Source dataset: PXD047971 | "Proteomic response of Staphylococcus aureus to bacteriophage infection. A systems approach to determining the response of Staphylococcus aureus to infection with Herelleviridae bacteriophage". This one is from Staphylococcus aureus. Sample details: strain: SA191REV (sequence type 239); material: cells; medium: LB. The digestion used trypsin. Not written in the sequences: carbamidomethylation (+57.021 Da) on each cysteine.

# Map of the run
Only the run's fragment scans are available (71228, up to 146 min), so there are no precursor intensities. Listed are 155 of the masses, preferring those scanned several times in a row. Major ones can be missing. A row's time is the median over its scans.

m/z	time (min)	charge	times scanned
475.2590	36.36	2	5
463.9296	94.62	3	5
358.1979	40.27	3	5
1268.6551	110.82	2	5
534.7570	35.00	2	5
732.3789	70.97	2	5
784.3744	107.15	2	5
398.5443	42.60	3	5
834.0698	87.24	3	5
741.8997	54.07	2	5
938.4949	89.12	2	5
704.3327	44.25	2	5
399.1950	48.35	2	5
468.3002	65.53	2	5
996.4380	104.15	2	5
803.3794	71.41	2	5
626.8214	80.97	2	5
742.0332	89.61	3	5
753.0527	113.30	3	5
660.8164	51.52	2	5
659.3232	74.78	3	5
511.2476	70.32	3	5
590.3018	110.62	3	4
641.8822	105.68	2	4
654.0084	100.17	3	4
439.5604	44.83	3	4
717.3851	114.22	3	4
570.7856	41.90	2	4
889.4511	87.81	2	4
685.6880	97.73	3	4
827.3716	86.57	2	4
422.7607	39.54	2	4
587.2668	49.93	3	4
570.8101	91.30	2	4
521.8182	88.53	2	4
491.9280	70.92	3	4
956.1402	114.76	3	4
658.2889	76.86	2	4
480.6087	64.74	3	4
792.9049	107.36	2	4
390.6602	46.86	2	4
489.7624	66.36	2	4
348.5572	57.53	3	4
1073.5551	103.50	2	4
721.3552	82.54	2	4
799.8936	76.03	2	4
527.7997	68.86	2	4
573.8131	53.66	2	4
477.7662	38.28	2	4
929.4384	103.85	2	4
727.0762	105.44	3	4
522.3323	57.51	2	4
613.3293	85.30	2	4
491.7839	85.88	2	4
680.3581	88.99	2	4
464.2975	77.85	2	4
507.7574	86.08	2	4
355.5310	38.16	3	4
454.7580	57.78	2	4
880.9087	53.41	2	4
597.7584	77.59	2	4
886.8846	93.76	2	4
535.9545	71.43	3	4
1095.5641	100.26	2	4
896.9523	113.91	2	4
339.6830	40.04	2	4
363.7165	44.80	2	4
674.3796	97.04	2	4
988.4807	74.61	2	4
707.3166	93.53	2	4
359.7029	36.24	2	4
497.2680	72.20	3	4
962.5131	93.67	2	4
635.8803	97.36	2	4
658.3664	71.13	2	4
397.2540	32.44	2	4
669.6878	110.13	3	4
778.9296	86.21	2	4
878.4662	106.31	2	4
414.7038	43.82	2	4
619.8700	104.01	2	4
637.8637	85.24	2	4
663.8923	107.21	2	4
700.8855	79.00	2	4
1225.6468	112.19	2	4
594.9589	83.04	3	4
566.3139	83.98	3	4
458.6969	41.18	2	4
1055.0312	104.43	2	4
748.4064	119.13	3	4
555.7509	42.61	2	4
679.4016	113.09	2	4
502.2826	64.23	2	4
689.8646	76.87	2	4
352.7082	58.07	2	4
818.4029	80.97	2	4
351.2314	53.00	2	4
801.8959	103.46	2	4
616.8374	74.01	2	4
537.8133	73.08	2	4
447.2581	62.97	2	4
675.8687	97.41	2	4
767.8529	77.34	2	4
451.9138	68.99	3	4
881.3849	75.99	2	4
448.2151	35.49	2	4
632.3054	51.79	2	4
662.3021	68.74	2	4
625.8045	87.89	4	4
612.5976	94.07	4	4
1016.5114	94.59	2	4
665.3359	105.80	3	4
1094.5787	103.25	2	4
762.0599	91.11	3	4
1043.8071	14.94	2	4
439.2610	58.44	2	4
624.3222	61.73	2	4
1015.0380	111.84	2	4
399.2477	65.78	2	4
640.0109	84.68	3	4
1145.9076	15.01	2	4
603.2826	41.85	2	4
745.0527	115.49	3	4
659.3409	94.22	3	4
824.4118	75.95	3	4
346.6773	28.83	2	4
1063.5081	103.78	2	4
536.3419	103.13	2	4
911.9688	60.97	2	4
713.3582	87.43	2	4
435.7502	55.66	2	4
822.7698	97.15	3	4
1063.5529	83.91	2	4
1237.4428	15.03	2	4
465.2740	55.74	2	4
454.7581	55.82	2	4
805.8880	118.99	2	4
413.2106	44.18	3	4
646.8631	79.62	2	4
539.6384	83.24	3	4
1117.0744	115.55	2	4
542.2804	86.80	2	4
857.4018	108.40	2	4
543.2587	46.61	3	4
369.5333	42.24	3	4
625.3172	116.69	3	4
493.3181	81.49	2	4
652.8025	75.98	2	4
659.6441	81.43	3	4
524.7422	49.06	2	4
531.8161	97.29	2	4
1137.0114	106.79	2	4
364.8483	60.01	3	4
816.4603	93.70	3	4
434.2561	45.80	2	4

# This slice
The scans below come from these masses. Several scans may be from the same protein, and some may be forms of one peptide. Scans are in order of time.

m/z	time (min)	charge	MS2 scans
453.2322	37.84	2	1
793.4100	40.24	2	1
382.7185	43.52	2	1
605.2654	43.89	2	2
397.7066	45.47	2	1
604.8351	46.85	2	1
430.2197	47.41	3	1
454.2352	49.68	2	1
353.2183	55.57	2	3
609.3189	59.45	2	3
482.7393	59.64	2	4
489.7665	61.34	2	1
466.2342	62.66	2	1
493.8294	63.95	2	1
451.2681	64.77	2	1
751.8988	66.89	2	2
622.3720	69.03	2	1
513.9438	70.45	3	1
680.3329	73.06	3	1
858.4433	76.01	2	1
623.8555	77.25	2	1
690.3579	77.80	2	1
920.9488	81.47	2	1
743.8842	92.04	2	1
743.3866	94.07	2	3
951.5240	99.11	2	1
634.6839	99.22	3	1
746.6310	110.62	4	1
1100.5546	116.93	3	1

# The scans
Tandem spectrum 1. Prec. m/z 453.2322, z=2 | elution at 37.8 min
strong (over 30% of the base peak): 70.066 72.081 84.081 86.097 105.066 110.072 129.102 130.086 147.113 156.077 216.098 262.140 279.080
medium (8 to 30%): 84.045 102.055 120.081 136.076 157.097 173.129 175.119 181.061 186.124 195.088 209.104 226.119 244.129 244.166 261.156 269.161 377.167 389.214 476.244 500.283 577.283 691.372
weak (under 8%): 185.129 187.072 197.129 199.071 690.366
Identified fragments:
147.113  y1
262.140  y2
377.167  y3
577.283  y5
690.366  y6
216.098  b2
129.102  y1-H2O
130.086  y1-NH3
244.129  y2-H2O
199.071  b2-NH3
72.081  Imm-V
84.045  Imm-Q-NH3
84.081  Imm-K-NH3
86.097  Imm-L/I
Likeliest peptide: SQITVDDK
How sure: high, 99%
Alternatives: none

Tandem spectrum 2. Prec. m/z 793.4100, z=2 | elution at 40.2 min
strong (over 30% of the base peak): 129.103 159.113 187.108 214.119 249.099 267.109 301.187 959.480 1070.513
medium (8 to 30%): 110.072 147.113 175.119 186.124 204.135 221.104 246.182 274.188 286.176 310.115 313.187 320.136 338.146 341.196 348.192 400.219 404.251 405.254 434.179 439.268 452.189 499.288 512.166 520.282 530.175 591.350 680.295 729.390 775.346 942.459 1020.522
Identified fragments:
147.113  y1
959.480  y8
187.108  b2
286.176  b3
400.219  b4
499.288  b5
129.103  y1-H2O
942.459  y8-NH3
1070.513  y9-NH3
159.113  a2
313.187  int VVN
Likeliest peptide: SVVNVQPTNEENKK
How sure: fairly high, 90%
Alternatives: none

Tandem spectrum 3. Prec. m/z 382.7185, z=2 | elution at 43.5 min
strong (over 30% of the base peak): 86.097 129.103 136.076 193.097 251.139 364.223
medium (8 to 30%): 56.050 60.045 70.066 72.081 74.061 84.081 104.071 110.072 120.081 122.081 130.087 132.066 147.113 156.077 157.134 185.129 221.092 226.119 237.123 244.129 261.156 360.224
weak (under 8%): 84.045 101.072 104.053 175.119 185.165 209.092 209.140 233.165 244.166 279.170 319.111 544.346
Identified fragments:
147.113  y1
261.156  y2
360.224  y3
544.346  y5
221.092  b2
129.103  y1-H2O
130.087  y1-NH3
244.129  y2-NH3
193.097  a2
157.134  int AI-CO
185.129  int AI
72.081  Imm-V
84.081  Imm-K-NH3
86.097  Imm-L/I
136.076  Imm-Y
Likeliest peptide: GYAIVNK
How sure: high, 98%
Alternatives: none

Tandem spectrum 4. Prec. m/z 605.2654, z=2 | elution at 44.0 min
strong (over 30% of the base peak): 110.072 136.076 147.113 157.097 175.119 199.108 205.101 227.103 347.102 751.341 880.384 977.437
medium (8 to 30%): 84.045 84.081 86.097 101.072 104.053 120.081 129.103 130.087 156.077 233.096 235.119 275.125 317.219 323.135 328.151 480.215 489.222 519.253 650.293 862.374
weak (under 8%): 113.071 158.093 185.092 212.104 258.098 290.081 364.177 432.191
Identified fragments:
147.113  y1
129.103  y1-H2O
130.087  y1-NH3
212.104  b2-H2O
101.072  a1
84.045  Imm-E-H2O
84.081  Imm-K-NH3
Likeliest peptide: QTGTNTTEDDK
How sure: low, 60%
Alternatives: none

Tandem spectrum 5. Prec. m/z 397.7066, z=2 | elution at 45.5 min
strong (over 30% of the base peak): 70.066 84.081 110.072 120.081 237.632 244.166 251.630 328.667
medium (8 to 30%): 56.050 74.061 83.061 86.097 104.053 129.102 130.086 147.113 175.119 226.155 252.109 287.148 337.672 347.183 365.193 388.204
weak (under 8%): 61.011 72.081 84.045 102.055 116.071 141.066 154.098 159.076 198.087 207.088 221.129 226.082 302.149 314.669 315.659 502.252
Identified fragments:
147.113  y1
129.102  y1-H2O
130.086  y1-NH3
159.076  a2
84.045  Imm-E-H2O
84.081  Imm-K-NH3
86.097  Imm-L/I
102.055  Imm-E
120.081  Imm-F
Likeliest peptide: GELSNFK
How sure: very low, 25%
Alternatives: none

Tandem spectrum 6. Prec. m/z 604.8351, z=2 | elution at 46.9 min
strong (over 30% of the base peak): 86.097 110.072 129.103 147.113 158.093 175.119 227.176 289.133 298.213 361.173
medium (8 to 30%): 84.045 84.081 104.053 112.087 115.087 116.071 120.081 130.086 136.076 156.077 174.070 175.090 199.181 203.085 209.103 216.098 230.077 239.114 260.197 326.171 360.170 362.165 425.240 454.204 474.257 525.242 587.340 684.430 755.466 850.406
Identified fragments:
147.113  y1
260.197  y2
684.430  y6
755.466  y7
216.098  b2
454.204  b4
525.242  b5
850.406  b8
129.103  y1-H2O
130.086  y1-NH3
326.171  int PVE
425.240  int PVEV
84.045  Imm-E-H2O
84.081  Imm-K-NH3
86.097  Imm-L/I
110.072  Imm-H
Likeliest peptide: TNTHAPVEVLK
How sure: high, 99%
Alternatives: none

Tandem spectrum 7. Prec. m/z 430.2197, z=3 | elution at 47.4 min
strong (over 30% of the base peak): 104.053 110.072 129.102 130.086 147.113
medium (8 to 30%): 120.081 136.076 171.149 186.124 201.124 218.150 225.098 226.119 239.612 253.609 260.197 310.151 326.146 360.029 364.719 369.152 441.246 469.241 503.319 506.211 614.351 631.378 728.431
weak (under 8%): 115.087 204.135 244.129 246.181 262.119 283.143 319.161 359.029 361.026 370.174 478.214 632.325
Identified fragments:
147.113  y1
246.181  y2
225.098  b2
369.152  b4
506.211  b5
253.609  b5++
310.151  b6++
129.102  y1-H2O
130.086  y1-NH3
478.214  a5
262.119  int FN
110.072  Imm-H
120.081  Imm-F
136.076  Imm-Y
Likeliest peptide: HSSGHLYFNVK
How sure: high, 99%
Alternatives: none

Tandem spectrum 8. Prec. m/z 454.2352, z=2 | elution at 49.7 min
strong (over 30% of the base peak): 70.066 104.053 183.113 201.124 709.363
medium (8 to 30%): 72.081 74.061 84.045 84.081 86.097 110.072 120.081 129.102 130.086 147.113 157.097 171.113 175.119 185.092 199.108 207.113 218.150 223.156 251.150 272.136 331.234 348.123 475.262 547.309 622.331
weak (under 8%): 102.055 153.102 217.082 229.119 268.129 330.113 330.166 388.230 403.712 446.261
Identified fragments:
175.119  y1
388.230  y3
475.262  y4
622.331  y5
709.363  y6
403.712  y7++
199.108  b2
272.136  y2-NH3
268.129  b3-H2O
74.061  a1
171.113  a2
157.097  int PS-CO
185.092  int PS
70.066  Imm-P
72.081  Imm-V
120.081  Imm-F
Likeliest peptide: TPSFSVNR
How sure: fairly high, 90%
Alternatives: none

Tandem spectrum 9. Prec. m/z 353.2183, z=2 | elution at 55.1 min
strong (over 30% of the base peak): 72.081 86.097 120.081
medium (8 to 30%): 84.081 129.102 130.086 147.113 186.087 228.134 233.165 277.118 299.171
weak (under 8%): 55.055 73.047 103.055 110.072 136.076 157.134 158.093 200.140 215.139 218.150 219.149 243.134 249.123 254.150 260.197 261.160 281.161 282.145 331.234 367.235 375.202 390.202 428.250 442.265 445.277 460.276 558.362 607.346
Identified fragments:
147.113  y1
260.197  y2
331.234  y3
558.362  y6
375.202  b4
129.102  y1-H2O
130.086  y1-NH3
228.134  int AGV
299.171  int AGVA
72.081  Imm-V
84.081  Imm-K-NH3
86.097  Imm-L/I
120.081  Imm-F
Likeliest peptide: FAGVALK
How sure: low, 50%
Alternatives: none

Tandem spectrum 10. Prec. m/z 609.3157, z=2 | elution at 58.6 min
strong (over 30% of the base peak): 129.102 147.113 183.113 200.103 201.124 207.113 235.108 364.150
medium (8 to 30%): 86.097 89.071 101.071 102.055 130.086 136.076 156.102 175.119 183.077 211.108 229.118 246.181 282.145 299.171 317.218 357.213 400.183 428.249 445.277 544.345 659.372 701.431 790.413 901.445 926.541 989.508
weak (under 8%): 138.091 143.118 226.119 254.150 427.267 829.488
Identified fragments:
147.113  y1
317.218  y3
445.277  y4
544.345  y5
659.372  y6
790.413  y7
989.508  y9
229.118  b2
129.102  y1-H2O
130.086  y1-NH3
427.267  y4-H2O
428.249  y4-NH3
901.445  y8-NH3
211.108  b2-H2O
282.145  b3-H2O
102.055  a1
201.124  a2
200.103  int AQ
299.171  int VAQ
400.183  int DVQG
86.097  Imm-L/I
101.071  Imm-Q
Likeliest peptide: EVAQMDVQGIK
How sure: high, 99%
Alternatives: none

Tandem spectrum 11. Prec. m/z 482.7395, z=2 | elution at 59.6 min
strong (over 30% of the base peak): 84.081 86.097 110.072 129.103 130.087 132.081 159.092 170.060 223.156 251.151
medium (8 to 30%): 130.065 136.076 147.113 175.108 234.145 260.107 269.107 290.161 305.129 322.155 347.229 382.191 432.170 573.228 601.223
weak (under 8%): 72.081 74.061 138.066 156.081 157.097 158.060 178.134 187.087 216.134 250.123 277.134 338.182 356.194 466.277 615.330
Identified fragments:
147.113  y1
234.145  y2
347.229  y3
615.330  y5
129.103  y1-H2O
130.087  y1-NH3
216.134  y2-H2O
466.277  y4-H2O
322.155  a2
338.182  int HLS
382.191  int MHL
432.170  int YMH
84.081  Imm-K-NH3
86.097  Imm-L/I
110.072  Imm-H
136.076  Imm-Y
159.092  Imm-W
Likeliest peptide: WYMHLSK
How sure: high, 98%
Alternatives: none

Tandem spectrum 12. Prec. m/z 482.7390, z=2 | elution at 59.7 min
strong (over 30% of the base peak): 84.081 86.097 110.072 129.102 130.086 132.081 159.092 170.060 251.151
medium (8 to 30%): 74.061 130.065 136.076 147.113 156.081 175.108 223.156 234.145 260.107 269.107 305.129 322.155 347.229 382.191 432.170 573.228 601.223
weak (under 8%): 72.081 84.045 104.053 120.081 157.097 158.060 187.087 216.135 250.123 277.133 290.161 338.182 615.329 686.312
Same precursor as scan 11 and at about the same time. Recurring here: that scan's y1, y2, y3 and y5.
Identified fragments:
147.113  y1
234.145  y2
347.229  y3
615.329  y5
129.102  y1-H2O
130.086  y1-NH3
216.135  y2-H2O
322.155  a2
223.156  int HL-CO
251.151  int HL
269.107  int MH
338.182  int HLS
382.191  int MHL
432.170  int YMH
84.081  Imm-K-NH3
86.097  Imm-L/I
104.053  Imm-M
110.072  Imm-H
136.076  Imm-Y
159.092  Imm-W
Likeliest peptide: WYMHLSK
How sure: fairly high, 95%
Alternatives: none

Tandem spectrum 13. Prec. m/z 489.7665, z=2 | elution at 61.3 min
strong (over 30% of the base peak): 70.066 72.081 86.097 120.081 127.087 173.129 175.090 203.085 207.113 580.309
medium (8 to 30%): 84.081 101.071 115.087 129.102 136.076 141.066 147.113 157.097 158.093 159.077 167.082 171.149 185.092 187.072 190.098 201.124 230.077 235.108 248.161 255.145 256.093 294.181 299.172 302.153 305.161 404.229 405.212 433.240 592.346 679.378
Identified fragments:
147.113  y1
294.181  y2
592.346  y5
187.072  b2
129.102  y1-H2O
404.229  y3-H2O
405.212  y3-NH3
256.093  b3-H2O
159.077  a2
299.172  int AVQ
72.081  Imm-V
84.081  Imm-K-NH3
86.097  Imm-L/I
101.071  Imm-Q
120.081  Imm-F
Likeliest peptide: ADSIAVQFK
How sure: high, 99%
Alternatives: none
Likely also present: AMVVFGQTK, charge 2, m/z 490.77; its peaks: b2 203.085, y2 248.161, b3 302.153, y4 433.240, y5 580.309, y6 679.378

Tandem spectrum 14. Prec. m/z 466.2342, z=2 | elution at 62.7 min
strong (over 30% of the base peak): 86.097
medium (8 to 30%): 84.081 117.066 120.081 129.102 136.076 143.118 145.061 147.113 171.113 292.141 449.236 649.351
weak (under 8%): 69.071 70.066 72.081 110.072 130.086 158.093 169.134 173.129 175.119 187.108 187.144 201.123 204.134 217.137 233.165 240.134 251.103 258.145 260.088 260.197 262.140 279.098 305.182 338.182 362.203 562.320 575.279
Identified fragments:
147.113  y1
260.197  y2
145.061  b2
260.088  b3
129.102  y1-H2O
130.086  y1-NH3
117.066  a2
251.103  int DY-CO
279.098  int DY
84.081  Imm-K-NH3
86.097  Imm-L/I
120.081  Imm-F
136.076  Imm-Y
Likeliest peptide: SGDYFTIK via the M+1 peak
How sure: very low, 35%
Alternatives: none

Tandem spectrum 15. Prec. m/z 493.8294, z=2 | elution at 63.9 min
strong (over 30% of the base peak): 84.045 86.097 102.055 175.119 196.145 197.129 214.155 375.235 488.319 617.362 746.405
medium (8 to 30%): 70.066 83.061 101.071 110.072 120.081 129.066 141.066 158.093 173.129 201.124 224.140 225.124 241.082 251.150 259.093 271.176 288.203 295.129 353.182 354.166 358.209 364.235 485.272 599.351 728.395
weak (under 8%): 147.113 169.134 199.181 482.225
Identified fragments:
147.113  y1
251.150  b2
364.235  b3
86.097  Imm-L/I
110.072  Imm-H
Likeliest peptide: IHLLHLLK
How sure: fairly high, 90%
Alternatives: none
Likely also present: QLEELSLR, charge 2, m/z 494.28; its peaks: y1 175.119, y2 288.203, y3 375.235, y4 488.319, y5 617.362, y6 746.405

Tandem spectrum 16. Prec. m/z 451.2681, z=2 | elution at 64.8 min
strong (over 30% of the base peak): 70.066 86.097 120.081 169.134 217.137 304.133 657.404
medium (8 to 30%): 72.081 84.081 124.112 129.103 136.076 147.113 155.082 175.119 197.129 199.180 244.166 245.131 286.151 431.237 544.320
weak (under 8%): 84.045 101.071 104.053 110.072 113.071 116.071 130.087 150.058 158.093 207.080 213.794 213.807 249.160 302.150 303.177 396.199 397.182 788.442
Identified fragments:
175.119  y1
303.177  y2
431.237  y3
544.320  y4
657.404  y5
788.442  y6
245.131  b2
158.093  y1-NH3
286.151  y2-NH3
217.137  a2
84.045  Imm-Q-NH3
86.097  Imm-L/I
101.071  Imm-Q
104.053  Imm-M
Likeliest peptide: LMLLQQR
How sure: high, 99%
Alternatives: none

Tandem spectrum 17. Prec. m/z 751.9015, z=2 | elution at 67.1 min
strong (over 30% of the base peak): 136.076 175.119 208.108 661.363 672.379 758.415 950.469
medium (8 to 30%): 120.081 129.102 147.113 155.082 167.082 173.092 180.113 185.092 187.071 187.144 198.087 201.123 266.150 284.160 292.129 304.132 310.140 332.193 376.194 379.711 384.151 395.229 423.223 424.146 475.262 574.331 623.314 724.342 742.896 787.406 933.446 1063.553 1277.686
Identified fragments:
175.119  y1
672.379  y5
787.406  y6
950.469  y7
1063.553  y8
1277.686  y10
933.446  y7-NH3
208.108  b2-H2O
310.140  b3-NH3
423.223  b4-NH3
742.896  precursor-H2O++
136.076  Imm-Y
Likeliest peptide: QPTLLYDQQIQR
How sure: high, 99%
Alternatives: none

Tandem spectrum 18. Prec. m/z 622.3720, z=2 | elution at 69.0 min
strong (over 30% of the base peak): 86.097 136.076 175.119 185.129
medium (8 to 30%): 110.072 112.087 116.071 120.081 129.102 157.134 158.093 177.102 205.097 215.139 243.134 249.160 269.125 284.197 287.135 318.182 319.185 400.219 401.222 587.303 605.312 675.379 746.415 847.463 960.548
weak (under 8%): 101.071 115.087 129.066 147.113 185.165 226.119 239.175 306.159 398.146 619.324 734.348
Identified fragments:
175.119  y1
675.379  y7
746.415  y8
847.463  y9
960.548  y10
185.129  b2
284.197  b3
158.093  y1-NH3
157.134  a2
101.071  int GA-CO
129.066  int GA
215.139  int LT
86.097  Imm-L/I
112.087  Imm-R-NH3
Likeliest peptide: IAVLTASTGAAIR
How sure: high, 99%
Alternatives: none

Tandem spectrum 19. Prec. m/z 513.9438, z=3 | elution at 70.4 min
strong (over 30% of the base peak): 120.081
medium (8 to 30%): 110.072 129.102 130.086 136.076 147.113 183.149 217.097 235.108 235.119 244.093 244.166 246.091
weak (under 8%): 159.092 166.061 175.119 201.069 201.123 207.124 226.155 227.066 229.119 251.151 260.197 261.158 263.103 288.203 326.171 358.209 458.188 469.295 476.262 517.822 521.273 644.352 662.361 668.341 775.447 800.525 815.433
Identified fragments:
147.113  y1
260.197  y2
800.525  y7
469.295  y8++
517.822  y9++
263.103  b2
129.102  y1-H2O
130.086  y1-NH3
235.108  a2
207.124  int PH-CO
235.119  int PH
244.093  int DQ
251.151  int HL
476.262  int PHLQ
662.361  int PHLQSV
110.072  Imm-H
120.081  Imm-F
Likeliest peptide: FDQDPHLQSVLIK
How sure: high, 99%
Alternatives: none

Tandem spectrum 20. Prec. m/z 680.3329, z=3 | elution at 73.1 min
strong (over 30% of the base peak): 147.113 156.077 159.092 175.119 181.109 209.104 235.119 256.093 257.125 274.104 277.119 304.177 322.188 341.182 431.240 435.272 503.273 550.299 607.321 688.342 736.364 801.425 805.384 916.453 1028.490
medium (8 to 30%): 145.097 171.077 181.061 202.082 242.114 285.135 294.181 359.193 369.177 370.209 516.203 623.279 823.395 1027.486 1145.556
Identified fragments: no ion series assigned
Likeliest peptide: unassigned

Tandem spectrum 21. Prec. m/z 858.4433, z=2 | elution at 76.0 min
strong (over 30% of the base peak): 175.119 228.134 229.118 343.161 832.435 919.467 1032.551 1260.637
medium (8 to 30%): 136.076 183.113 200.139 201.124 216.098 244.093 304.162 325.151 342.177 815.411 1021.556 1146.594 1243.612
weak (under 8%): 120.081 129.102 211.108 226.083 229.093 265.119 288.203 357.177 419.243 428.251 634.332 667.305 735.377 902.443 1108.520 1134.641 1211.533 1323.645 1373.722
Identified fragments:
175.119  y1
288.203  y2
419.243  y3
634.332  y5
735.377  y6
832.435  y7
919.467  y8
1032.551  y9
1146.594  y10
1260.637  y11
1373.722  y12
229.118  b2
343.161  b3
815.411  y7-NH3
902.443  y8-NH3
1243.612  y11-NH3
211.108  b2-H2O
325.151  b3-H2O
667.305  b6-NH3
201.124  a2
200.139  int NL-CO
216.098  int TN
226.083  int EN-H2O
228.134  int NL
229.093  int NN
244.093  int EN
342.177  int NLN
357.177  int ENL
Likeliest peptide: VENLNNLSPTNTMLR
How sure: high, 99%
Alternatives: none

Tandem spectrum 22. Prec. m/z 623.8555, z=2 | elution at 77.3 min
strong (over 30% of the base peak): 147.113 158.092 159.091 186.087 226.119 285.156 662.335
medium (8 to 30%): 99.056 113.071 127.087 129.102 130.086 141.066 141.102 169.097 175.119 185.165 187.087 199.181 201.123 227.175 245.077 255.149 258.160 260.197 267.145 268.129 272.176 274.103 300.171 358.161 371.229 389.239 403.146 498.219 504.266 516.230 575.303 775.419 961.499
Identified fragments:
147.113  y1
260.197  y2
129.102  y1-H2O
130.086  y1-NH3
185.165  a2
Likeliest peptide: IVPAQDYLSLK
How sure: low, 60%
Alternatives: none

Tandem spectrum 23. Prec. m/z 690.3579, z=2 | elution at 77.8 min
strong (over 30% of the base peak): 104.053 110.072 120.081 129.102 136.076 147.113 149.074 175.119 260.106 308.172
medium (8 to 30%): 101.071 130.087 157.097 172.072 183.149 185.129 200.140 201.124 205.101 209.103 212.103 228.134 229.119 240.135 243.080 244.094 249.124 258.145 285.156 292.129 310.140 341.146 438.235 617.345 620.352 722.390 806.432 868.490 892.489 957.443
Identified fragments:
147.113  y1
438.235  y3
722.390  y6
892.489  y8
260.106  b2
129.102  y1-H2O
130.087  y1-NH3
258.145  y2-NH3
243.080  b2-NH3
228.134  int GIG
285.156  int IGN
101.071  Imm-Q
104.053  Imm-M
136.076  Imm-Y
Likeliest peptide: MQLDGIGNLYQK
How sure: fairly high, 90%
Alternatives: none

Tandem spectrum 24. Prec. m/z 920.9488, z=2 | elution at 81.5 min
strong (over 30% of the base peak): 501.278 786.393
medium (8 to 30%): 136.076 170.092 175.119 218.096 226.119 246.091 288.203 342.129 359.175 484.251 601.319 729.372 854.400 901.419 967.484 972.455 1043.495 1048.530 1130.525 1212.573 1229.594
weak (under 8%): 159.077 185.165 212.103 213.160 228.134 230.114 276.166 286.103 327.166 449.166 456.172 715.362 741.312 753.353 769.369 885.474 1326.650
Identified fragments:
601.319  y5
715.362  y6
885.474  y8
1048.530  y9
729.372  y13-H2O++
449.166  b4-H2O
136.076  Imm-Y
Likeliest peptide: YSDTVQVYGLNPEDIK
How sure: fairly high, 90%
Alternatives: none

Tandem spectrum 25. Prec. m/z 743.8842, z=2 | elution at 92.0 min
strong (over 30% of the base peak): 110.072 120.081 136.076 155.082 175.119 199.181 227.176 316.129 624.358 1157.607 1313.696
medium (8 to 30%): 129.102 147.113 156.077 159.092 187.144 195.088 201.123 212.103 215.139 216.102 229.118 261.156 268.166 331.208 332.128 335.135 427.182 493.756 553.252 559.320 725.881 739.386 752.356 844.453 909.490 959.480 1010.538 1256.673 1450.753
Identified fragments:
175.119  y1
559.320  y5
844.453  y8
959.480  y9
316.129  b2
159.092  Imm-W
Likeliest peptide: WEVLN[Deamidated]GIDAELAR
How sure: medium, 65%
Alternatives: none

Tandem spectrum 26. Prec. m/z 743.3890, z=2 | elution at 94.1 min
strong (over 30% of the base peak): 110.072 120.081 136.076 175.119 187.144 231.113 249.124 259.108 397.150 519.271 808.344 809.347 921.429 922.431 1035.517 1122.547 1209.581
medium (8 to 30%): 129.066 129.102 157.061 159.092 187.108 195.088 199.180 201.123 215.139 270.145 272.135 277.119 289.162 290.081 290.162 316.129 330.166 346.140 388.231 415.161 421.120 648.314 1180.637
Identified fragments:
175.119  y1
316.129  b2
159.092  Imm-W
Likeliest peptide: WEVLNGIDAELAR
How sure: low, 60%
Alternatives: none

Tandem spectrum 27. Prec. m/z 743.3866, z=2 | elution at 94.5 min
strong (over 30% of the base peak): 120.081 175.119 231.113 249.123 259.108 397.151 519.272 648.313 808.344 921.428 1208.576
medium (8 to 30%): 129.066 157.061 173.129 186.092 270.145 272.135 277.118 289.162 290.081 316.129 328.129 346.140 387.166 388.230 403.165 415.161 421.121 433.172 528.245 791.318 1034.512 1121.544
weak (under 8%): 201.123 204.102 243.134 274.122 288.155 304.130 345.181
Identified fragments:
175.119  y1
316.129  b2
Likeliest peptide: WEVLNGIDAELAR
How sure: low, 50%
Alternatives: PTATQAAPATRTSGR (very low, 10%)
Another sequence also explains some of the peaks.

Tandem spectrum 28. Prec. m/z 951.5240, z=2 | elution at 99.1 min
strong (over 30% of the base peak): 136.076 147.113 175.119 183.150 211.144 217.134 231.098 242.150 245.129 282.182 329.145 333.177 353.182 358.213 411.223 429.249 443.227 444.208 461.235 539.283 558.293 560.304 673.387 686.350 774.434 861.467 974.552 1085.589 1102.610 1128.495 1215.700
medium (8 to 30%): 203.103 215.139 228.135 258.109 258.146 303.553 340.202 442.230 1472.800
Identified fragments:
147.113  y1
333.177  y3
461.235  y4
560.304  y5
673.387  y6
774.434  y7
861.467  y8
974.552  y9
1102.610  y10
1215.700  y11
1472.800  y13
245.129  b2
358.213  b3
429.249  b4
558.293  b5
686.350  b6
258.146  y2-H2O
443.227  y4-H2O
444.208  y4-NH3
1085.589  y10-NH3
340.202  b3-H2O
217.134  a2
183.150  int PL-CO
211.144  int PL
215.139  int TL
228.135  int VQ
242.150  int QI
258.109  int EQ
282.182  int PLA
329.145  int AEQ
411.223  int PLAE
442.230  int LAEQ
539.283  int PLAEQ
Likeliest peptide: FPLAEQIQISTLVQGEK via the M+1 peak
How sure: high, 99%
Alternatives: none

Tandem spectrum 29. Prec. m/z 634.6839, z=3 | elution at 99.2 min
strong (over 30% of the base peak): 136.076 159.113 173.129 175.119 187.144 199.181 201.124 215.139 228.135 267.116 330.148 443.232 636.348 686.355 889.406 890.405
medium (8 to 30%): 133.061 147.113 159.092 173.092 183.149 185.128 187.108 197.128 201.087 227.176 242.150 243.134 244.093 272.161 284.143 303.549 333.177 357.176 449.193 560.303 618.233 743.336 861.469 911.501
Identified fragments:
147.113  y1
333.177  y3
560.303  y5
861.469  y8
686.355  b6
Likeliest peptide: FPLAEQIQISTLVQGEK via the M+1 peak
How sure: low, 60%
Alternatives: none

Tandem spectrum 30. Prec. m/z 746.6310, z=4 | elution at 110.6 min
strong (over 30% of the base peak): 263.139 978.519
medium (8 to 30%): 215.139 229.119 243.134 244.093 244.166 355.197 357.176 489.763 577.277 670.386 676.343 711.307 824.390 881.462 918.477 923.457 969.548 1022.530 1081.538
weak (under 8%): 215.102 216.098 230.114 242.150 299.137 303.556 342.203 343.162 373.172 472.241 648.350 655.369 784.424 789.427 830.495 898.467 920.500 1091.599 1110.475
Identified fragments:
655.369  y5
881.462  y7
978.519  y8
489.763  y8++
1091.599  y9
1110.475  b9
342.203  int LEV
343.162  int VDQ
357.176  int DQL
Likeliest peptide: MTQEEYTNLVVDQLEVIPPEMIVHR
How sure: fairly high, 90%
Alternatives: none

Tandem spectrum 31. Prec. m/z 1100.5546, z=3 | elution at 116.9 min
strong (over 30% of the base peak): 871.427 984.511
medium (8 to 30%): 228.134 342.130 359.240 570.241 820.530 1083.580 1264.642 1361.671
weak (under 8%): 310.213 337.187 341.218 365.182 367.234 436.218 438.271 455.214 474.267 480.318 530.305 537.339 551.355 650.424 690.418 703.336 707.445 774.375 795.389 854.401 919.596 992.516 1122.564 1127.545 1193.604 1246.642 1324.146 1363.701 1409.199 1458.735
Identified fragments:
530.305  y4
992.516  y8
871.427  y15-H2O++
365.182  b4-H2O
Likeliest peptide: EPGVVGLSIGTRPDCLPDDVVEYLADLNQR via the M+2 peak
How sure: low, 55%
Alternatives: none

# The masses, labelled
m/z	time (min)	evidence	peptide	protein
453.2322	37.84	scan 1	SQITVDDK	sdrD
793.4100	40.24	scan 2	SVVNVQPTNEENKK	sdrD
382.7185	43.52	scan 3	GYAIVNK	xseA
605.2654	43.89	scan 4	QTGTNTTEDDK (uncertain)	sdrD (or a close relative), if the peptide is right
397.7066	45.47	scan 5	GELSNFK (only a guess)	xseA, if the peptide is right
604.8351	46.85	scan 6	TNTHAPVEVLK	Radical SAM core domain-containing protein (A0A2C9TUY4)
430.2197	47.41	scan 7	HSSGHLYFNVK	xseA
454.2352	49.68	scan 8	TPSFSVNR	-
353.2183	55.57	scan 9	FAGVALK (uncertain)	lysostaphin (A0A6G4QH38), if the peptide is right
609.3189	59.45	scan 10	EVAQMDVQGIK	Radical SAM core domain-containing protein (A0A2C9TUY4)
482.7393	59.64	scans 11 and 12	WYMHLSK	lysostaphin (A0A6G4QH38)
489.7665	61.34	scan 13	ADSIAVQFK	Radical SAM core domain-containing protein (A0A2C9TUY4)
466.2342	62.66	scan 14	SGDYFTIK via the M+1 peak (only a guess)	sdrD, if the peptide is right
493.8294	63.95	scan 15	IHLLHLLK	Radical SAM core domain-containing protein (A0A2C9TUY4)
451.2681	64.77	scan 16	LMLLQQR	xseA
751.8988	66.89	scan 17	QPTLLYDQQIQR	xseA
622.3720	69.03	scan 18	IAVLTASTGAAIR	xseA
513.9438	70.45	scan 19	FDQDPHLQSVLIK	xseA
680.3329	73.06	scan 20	unknown	-
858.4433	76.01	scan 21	VENLNNLSPTNTMLR	xseA
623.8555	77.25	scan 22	IVPAQDYLSLK (uncertain)	sdrD, if the peptide is right
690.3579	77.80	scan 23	MQLDGIGNLYQK	xseA
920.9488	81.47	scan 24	YSDTVQVYGLNPEDIK	sdrD
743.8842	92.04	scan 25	WEVLN[Deamidated]GIDAELAR (uncertain)	Radical SAM core domain-containing protein (A0A2C9TUY4), if the peptide is right
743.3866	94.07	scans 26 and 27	WEVLNGIDAELAR (uncertain)	Radical SAM core domain-containing protein (A0A2C9TUY4), if the peptide is right
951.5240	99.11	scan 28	FPLAEQIQISTLVQGEK via the M+1 peak	xseA
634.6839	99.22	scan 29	FPLAEQIQISTLVQGEK via the M+1 peak (uncertain)	xseA, if the peptide is right
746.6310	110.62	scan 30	MTQEEYTNLVVDQLEVIPPEMIVHR	Radical SAM core domain-containing protein (A0A2C9TUY4)
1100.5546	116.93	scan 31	EPGVVGLSIGTRPDCLPDDVVEYLADLNQR via the M+2 peak (uncertain)	Radical SAM core domain-containing protein (A0A2C9TUY4), if the peptide is right

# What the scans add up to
- Scans 1, 2 and 24: 3 peptides of Serine-aspartate repeat-containing protein D (sdrD, Q99W47). These scans cover residues 165-178, 279-286 and 297-312 of its 1385 residues. Scans 4, 14 and 22 may belong here too.
- Scans 3, 7, 16, 17, 18, 19, 21, 23 and 28: 9 peptides of Exodeoxyribonuclease 7 large subunit (xseA, P67449). These scans cover residues 18-30, 39-49, 99-110, 139-151, 161-177, 303-314, 337-343 and 386-407 of its 445 residues. Scans 5 and 29 may belong here too.
- Scans 6, 10, 13, 15 and 30: 5 peptides of Radical SAM core domain-containing protein (EP54_09050, A0A2C9TUY4). These scans cover residues 68-76, 99-109, 212-230 and 246-270 of its 317 residues. Scans 25, 26, 27 and 31 may belong here too.